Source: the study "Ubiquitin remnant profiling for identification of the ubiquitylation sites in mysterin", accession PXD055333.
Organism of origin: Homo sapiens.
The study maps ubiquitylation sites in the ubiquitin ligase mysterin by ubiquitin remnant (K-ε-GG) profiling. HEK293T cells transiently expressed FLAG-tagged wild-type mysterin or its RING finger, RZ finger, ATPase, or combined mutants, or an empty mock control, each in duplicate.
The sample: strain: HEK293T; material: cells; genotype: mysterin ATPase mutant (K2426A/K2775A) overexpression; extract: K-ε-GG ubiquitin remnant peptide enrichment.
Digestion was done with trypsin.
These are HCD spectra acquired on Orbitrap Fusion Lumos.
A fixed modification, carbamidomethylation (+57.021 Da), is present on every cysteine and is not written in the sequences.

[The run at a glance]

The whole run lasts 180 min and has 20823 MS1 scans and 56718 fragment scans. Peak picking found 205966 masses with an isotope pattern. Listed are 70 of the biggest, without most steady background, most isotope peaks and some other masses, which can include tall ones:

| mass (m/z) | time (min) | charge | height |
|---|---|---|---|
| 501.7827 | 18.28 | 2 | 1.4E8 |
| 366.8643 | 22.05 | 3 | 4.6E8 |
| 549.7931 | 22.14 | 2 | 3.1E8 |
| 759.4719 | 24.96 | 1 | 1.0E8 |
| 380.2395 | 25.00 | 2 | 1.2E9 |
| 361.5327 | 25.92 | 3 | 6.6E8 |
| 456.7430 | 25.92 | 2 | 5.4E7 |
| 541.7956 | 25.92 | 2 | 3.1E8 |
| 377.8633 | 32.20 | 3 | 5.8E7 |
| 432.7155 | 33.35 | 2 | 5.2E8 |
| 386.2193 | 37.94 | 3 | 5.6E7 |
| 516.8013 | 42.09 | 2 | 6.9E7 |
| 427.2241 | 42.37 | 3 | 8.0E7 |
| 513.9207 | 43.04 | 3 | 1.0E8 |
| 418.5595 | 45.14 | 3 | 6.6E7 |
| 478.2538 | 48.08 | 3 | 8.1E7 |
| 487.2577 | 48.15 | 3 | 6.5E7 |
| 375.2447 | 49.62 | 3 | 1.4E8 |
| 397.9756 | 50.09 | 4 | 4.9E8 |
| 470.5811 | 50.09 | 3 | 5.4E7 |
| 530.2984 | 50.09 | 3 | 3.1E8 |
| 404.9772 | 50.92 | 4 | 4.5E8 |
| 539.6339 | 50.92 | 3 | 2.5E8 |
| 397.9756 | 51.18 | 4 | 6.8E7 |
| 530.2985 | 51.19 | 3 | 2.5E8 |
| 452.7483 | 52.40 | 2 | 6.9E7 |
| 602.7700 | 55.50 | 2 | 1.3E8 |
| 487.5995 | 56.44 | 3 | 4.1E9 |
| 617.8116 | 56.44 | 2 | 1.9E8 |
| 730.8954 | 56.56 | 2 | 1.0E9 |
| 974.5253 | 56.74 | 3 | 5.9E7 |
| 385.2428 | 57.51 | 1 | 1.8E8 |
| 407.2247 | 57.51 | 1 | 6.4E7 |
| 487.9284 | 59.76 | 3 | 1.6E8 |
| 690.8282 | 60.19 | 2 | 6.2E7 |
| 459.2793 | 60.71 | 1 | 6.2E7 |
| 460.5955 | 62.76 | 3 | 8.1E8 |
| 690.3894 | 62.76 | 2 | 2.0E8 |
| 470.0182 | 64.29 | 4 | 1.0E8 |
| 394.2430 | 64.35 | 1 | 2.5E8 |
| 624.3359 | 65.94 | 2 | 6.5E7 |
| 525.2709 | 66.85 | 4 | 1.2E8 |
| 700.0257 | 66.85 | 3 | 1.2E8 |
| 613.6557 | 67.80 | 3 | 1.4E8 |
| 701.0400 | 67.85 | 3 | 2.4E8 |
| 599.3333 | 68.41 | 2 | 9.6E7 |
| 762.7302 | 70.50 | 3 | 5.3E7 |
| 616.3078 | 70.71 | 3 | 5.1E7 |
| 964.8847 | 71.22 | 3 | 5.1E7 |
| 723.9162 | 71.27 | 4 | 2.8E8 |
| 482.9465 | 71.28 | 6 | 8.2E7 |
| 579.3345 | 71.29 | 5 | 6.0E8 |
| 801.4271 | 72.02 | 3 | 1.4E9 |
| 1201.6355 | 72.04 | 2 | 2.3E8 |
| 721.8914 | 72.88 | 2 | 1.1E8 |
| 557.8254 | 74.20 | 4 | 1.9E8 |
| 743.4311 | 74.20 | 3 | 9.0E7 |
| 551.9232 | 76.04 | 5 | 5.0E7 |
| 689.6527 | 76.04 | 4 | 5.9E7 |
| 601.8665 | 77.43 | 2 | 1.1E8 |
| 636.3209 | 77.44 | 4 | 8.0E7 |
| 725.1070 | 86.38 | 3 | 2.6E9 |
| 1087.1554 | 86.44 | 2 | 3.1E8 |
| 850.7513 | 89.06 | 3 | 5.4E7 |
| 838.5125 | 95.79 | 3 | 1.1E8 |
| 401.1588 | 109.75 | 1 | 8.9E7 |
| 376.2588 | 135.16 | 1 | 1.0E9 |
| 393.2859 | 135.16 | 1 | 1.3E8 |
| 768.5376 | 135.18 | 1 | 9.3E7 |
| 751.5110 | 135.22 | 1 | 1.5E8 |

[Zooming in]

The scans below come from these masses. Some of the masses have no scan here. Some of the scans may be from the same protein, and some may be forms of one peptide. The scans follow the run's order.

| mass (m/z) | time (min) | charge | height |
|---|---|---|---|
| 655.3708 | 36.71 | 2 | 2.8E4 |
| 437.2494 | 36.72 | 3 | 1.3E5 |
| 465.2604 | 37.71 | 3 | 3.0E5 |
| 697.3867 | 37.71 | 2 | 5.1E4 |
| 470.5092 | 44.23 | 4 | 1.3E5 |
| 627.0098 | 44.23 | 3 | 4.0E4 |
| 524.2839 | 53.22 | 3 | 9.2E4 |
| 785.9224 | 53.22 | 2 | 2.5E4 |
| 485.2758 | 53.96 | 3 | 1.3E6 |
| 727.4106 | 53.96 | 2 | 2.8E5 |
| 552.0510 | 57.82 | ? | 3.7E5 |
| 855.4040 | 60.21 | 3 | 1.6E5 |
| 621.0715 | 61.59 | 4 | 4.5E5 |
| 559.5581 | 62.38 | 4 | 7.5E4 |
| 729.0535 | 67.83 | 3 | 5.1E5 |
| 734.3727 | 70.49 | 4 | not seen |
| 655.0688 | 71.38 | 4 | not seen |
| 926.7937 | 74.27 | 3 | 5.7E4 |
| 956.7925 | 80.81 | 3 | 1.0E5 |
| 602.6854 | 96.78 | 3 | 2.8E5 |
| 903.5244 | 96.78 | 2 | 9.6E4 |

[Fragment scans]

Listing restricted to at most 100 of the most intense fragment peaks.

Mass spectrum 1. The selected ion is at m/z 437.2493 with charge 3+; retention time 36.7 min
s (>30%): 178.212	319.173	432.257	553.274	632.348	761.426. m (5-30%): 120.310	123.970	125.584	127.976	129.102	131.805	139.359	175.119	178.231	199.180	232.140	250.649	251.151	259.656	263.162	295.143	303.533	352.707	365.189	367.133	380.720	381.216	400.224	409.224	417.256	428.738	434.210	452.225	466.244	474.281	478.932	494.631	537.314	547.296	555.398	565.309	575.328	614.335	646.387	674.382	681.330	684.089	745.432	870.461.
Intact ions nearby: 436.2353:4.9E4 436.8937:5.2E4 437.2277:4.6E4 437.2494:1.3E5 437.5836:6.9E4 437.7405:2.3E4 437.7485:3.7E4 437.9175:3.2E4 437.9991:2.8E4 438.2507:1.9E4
Candidates:
1) LHNSLIGTK(+114.04)GR	near certain
Peak identities:
y_1+	175.119
y_2+	232.140
b_2+	251.151
b_4+	452.225
y_3+	474.281
a_5+	537.314
b_5-H2O+	547.296
b_5+	565.309
y_4+	575.328
y_5-H2O+	614.335
y_5+	632.348
y_6+	745.432

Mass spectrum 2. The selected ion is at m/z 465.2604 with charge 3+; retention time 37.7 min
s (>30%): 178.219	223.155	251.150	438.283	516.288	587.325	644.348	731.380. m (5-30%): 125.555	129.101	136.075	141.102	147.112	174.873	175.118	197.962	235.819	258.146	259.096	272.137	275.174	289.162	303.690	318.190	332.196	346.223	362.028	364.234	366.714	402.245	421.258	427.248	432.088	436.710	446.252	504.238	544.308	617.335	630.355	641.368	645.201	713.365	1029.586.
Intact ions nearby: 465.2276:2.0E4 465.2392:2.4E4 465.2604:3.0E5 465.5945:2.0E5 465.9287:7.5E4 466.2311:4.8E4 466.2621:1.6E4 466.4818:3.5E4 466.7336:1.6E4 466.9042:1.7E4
Candidates:
1) HLIGK(+114.04)SGANINR	near certain
Peak identities:
y_1+	175.118
a_2+	223.155
b_2+	251.150
y_2-NH3+	272.137
y_2+	289.162
b_3-H2O+	346.223
b_3+	364.234
b_6-H2O++	366.714
y_3+	402.245
b_4+	421.258
y_4+	516.288
b_10-H2O++	544.308
y_5+	587.325
y_6+	644.348
y_7-H2O+	713.365
y_7+	731.380

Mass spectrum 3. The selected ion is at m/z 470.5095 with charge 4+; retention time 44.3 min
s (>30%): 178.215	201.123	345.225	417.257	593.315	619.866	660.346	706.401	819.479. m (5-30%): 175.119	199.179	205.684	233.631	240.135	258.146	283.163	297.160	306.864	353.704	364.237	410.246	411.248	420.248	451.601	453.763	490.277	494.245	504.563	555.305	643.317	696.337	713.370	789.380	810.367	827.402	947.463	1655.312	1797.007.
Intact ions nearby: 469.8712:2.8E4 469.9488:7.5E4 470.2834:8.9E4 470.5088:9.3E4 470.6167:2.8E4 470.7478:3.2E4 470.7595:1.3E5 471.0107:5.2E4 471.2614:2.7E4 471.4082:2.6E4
Candidates:
1) ARHEVLLISAEQDK(+114.04)R	near certain
Peak identities:
y_1+	175.119
b_5++	297.160
b_6++	353.704
b_7++	410.246
y_2+	417.257
b_4+	494.245
b_5+	593.315
y_4-NH3+	643.317
y_4+	660.346
b_6+	706.401
y_5+	789.380
b_7+	819.479
y_7+	947.463

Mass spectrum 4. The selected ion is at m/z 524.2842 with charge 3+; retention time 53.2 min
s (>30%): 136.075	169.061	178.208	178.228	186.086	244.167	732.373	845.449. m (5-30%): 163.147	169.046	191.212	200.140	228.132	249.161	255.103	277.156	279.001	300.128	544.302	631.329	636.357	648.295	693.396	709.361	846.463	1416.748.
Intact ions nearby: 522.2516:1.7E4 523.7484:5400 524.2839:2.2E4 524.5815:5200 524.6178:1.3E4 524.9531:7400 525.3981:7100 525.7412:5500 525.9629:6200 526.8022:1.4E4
Candidates:
1) GQNLAK(+114.04)ITQQMPK	near certain
Peak identities:
b_2-NH3+	169.061
b_2+	186.086
y_2+	244.167
b_3+	300.128
y_8++	544.302
y_5+	631.329
y_10++	636.357
y_11++	693.396
b_6-NH3+	709.361
y_6+	732.373
y_7+	845.449

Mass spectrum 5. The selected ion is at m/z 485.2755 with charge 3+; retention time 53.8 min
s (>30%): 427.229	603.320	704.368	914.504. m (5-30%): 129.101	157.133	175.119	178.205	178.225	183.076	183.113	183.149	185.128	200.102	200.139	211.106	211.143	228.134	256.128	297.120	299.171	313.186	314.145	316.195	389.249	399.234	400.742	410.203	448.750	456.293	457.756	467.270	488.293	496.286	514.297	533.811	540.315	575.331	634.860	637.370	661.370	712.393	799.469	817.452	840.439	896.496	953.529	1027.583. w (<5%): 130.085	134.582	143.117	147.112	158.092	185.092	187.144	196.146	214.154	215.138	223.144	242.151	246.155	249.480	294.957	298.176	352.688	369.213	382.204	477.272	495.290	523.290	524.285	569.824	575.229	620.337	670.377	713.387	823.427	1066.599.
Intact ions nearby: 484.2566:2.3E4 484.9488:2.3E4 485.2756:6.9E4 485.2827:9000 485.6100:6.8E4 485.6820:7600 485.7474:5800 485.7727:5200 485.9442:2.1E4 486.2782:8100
Candidates:
1) INAQLPLTDK(+114.04)AR	near certain
Peak identities:
y_1-NH3+	158.092
y_1+	175.119
LP-CO internal	183.149
LT-CO internal	187.144
AQ internal	200.102
a_2+	200.139
b_2-NH3+	211.106
LP internal	211.143
QL-CO internal	214.154
LT internal	215.138
b_2+	228.134
QL internal	242.151
y_2+	246.155
b_3+	299.171
AQL internal	313.186
NAQ internal	314.145
y_5++	352.688
a_4+	399.234
b_4-NH3+	410.203
b_4+	427.229
y_7-H2O++	448.750
y_7++	457.756
y_3+	488.293
y_8++	514.297
b_5-NH3+	523.290
b_5+	540.315
y_4+	603.320
b_6-NH3+	620.337
b_6+	637.370
y_5+	704.368
y_6+	817.452
y_7-H2O+	896.496
y_7+	914.504
y_8+	1027.583

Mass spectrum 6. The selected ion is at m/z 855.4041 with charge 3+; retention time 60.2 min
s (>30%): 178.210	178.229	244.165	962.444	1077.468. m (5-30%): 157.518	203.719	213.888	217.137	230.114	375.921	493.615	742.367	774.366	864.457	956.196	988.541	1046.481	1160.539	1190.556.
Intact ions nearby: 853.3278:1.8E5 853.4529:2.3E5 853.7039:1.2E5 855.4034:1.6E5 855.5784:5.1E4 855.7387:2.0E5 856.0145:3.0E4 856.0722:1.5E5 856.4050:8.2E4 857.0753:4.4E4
Candidates:
1) LMTQMAQAK(+114.04)EQLDTSNESAEPK	very likely
Peak identities:
a_2+	217.137
TQ internal	230.114
y_2+	244.165
y_7+	774.366
y_9+	962.444
y_10+	1077.468
y_20++	1160.539
y_11+	1190.556

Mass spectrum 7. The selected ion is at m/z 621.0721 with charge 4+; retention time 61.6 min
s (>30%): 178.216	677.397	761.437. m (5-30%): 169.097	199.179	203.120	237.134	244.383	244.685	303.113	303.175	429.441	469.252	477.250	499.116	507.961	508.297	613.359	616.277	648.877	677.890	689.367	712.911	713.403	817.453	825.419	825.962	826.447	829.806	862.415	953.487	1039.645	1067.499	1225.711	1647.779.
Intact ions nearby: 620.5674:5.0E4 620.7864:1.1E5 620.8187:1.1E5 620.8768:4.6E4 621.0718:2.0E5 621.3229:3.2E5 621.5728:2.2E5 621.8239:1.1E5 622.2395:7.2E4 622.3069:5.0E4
Candidates:
1) AACLESAQEPAGAWGNK(+114.04)IRPIK	likely
2) AACLESAQEPAGAWGNKIRPIK(+114.04)	long shot
Too few site-determining ions to place the modification firmly.
Peak identities under the best match:
PA internal	169.097
b_3+	303.113
y_13+++	507.961
y_13+++ 13C	508.297
y_9++	613.359
y_10++	648.877
y_11++	677.397
y_18+++	689.367
y_12++	712.911
y_13++	761.437
y_14-NH3++	817.453
y_14++	825.962
y_8+	1039.645
y_9+	1225.711

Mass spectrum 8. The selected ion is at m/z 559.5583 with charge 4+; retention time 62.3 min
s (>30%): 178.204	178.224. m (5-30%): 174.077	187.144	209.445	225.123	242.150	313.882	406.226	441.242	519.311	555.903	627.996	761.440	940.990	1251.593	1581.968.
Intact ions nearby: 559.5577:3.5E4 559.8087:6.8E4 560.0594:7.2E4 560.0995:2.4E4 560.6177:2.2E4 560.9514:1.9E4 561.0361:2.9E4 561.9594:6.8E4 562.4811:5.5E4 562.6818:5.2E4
Candidates:
1) IQIPRPDDPSNQIK(+114.04)ITGTK	very likely
Peak identities:
b_2-NH3+	225.123
b_2+	242.150
y_4+	406.226
y_5+	519.311
y_6+	761.440
y_16++	940.990

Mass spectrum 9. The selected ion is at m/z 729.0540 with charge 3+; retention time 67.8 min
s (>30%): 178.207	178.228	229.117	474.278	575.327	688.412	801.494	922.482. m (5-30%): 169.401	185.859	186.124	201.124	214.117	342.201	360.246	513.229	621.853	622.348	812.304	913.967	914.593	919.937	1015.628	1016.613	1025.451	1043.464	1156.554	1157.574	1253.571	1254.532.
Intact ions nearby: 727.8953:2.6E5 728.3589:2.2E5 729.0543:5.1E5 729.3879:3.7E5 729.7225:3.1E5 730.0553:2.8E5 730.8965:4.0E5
Candidates:
1) IDLPAENSNSETIIITGK(+114.04)R	very likely
Peak identities:
a_2+	201.124
b_2+	229.117
b_3+	342.201
y_3+	474.278
y_4+	575.327
y_5+	688.412
y_6+	801.494
y_16-NH3++	913.967
y_16++	922.482
y_8+	1015.628
b_12-H2O+	1253.571

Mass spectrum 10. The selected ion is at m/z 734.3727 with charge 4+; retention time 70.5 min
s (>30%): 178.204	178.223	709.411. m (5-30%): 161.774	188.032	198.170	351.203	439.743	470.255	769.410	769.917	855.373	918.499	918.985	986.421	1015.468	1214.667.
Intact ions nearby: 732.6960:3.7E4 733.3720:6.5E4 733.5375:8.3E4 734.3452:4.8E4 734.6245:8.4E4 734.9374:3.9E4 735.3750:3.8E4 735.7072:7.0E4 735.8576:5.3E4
Candidates:
1) RIYK(+114.04)TTTHVPPELGQIMDSETFEK	very likely
Peak identities:
b_11+++	470.255
b_12++	769.410
b_12++ 13C	769.917
y_7+	855.373
b_15++	918.499
y_8+	986.421
b_9+	1214.667

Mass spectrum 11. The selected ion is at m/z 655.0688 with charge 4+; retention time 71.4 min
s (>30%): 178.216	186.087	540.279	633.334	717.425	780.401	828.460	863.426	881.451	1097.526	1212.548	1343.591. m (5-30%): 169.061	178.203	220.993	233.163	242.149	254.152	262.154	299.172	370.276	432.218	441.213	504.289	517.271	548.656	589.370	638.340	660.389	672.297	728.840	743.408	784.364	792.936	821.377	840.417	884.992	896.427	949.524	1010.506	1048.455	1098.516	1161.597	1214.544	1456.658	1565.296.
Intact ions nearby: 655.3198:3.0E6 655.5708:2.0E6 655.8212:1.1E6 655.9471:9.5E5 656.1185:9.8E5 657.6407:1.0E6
Candidates:
1) TTTHVPPELGQIMDSETFEK(+114.04)SR	near certain
Peak identities:
GQ internal	186.087
QI internal	242.149
y_2+	262.154
LGQ internal	299.172
b_8++	432.218
b_4+	441.213
y_3+	504.289
b_10++	517.271
b_5+	540.279
y_4+	633.334
y_10++	672.297
y_11++	728.840
y_5+	780.401
y_12-NH3++	784.364
y_13++	821.377
b_8+	863.426
y_6+	881.451
y_7+	1010.506
y_8+	1097.526
b_11+	1161.597
y_9+	1212.548
y_10+	1343.591
y_11+	1456.658

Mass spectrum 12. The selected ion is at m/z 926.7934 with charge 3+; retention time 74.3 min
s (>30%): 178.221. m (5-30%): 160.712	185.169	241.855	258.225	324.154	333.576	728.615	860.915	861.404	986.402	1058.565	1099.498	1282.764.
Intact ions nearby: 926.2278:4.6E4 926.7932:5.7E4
Candidates:
1) IYK(+114.04)TTTHVPPELGQIMDSETFEK	toss-up
Peak identities:
PPE internal	324.154
y_15++	860.915
y_8+	986.402
b_8+	1058.565
y_9+	1099.498

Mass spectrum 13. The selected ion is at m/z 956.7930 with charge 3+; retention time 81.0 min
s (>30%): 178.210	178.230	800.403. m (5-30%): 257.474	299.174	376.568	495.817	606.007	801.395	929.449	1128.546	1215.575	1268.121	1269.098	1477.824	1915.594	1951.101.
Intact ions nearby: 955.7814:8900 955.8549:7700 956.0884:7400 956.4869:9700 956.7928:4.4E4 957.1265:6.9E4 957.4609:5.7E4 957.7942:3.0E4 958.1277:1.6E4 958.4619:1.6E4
Candidates:
1) DAFPPLPEK(+114.04)AACLESAQEPAGAWGNK	toss-up
Peak identities:
y_8+	800.403
y_9+	929.449
y_11+	1128.546
y_12+	1215.575
y_23++	1268.121

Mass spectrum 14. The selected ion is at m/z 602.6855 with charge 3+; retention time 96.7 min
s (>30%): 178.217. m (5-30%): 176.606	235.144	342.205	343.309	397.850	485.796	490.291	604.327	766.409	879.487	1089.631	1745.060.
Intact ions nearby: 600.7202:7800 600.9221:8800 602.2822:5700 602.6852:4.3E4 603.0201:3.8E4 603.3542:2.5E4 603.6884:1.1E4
Candidates:
1) YVILDIPLLFETK(+114.04)K	very likely
Peak identities:
a_2+	235.144
y_3+	490.291
b_5+	604.327
y_5+	766.409
y_6+	879.487
y_8+	1089.631

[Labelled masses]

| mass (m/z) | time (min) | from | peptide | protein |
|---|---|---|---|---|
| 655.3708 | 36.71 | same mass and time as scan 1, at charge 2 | LHNSLIGTK(+114.04)GR | HDLBP |
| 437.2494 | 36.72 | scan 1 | LHNSLIGTK(+114.04)GR | HDLBP |
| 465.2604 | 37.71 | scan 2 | HLIGK(+114.04)SGANINR | HDLBP |
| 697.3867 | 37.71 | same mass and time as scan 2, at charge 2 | HLIGK(+114.04)SGANINR | HDLBP |
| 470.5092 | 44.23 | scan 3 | ARHEVLLISAEQDK(+114.04)R | HDLBP |
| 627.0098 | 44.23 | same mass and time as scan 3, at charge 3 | ARHEVLLISAEQDK(+114.04)R | HDLBP |
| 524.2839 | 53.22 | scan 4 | GQNLAK(+114.04)ITQQMPK | HDLBP |
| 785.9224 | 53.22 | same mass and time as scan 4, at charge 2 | GQNLAK(+114.04)ITQQMPK | HDLBP |
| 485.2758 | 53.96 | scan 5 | INAQLPLTDK(+114.04)AR | DCAKD |
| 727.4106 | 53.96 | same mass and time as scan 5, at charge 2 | INAQLPLTDK(+114.04)AR | DCAKD |
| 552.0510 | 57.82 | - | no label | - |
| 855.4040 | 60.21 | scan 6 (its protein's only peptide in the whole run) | LMTQMAQAK(+114.04)EQLDTSNESAEPK | TRIM44 (rests on one peptide) |
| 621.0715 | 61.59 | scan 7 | AACLESAQEPAGAWGNK(+114.04)IRPIK (site uncertain) | HDLBP |
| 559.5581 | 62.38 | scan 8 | IQIPRPDDPSNQIK(+114.04)ITGTK | HDLBP |
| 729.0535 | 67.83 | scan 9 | IDLPAENSNSETIIITGK(+114.04)R | HDLBP |
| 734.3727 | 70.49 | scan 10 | RIYK(+114.04)TTTHVPPELGQIMDSETFEK | ZMPSTE24 |
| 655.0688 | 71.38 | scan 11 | TTTHVPPELGQIMDSETFEK(+114.04)SR | ZMPSTE24 |
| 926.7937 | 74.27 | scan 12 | IYK(+114.04)TTTHVPPELGQIMDSETFEK (uncertain) | ZMPSTE24, if the peptide is right |
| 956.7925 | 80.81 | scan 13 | DAFPPLPEK(+114.04)AACLESAQEPAGAWGNK (uncertain) | HDLBP, if the peptide is right |
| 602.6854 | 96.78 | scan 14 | YVILDIPLLFETK(+114.04)K | DCAKD |
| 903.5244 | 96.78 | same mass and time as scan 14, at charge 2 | YVILDIPLLFETK(+114.04)K | DCAKD |

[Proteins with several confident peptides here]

- Scans 1, 2, 3, 4, 7, 8 and 9: 7 peptides of Vigilin (HDLBP, Q00341). These scans cover residues 51-72, 184-202, 208-222, 384-396, 449-460, 615-633 and 664-674 of its 1268 residues. Scan 13 may belong here too.
- Scans 5 and 14: 2 peptides of Dephospho-CoA kinase domain-containing protein (DCAKD, Q8WVC6). These scans cover residues 109-122 and 159-170 of its 231 residues.
- Scans 10 and 11: 2 peptides of CAAX prenyl protease 1 homolog (ZMPSTE24, O75844). These scans cover residues 43-68 of its 475 residues. Scan 12 may belong here too.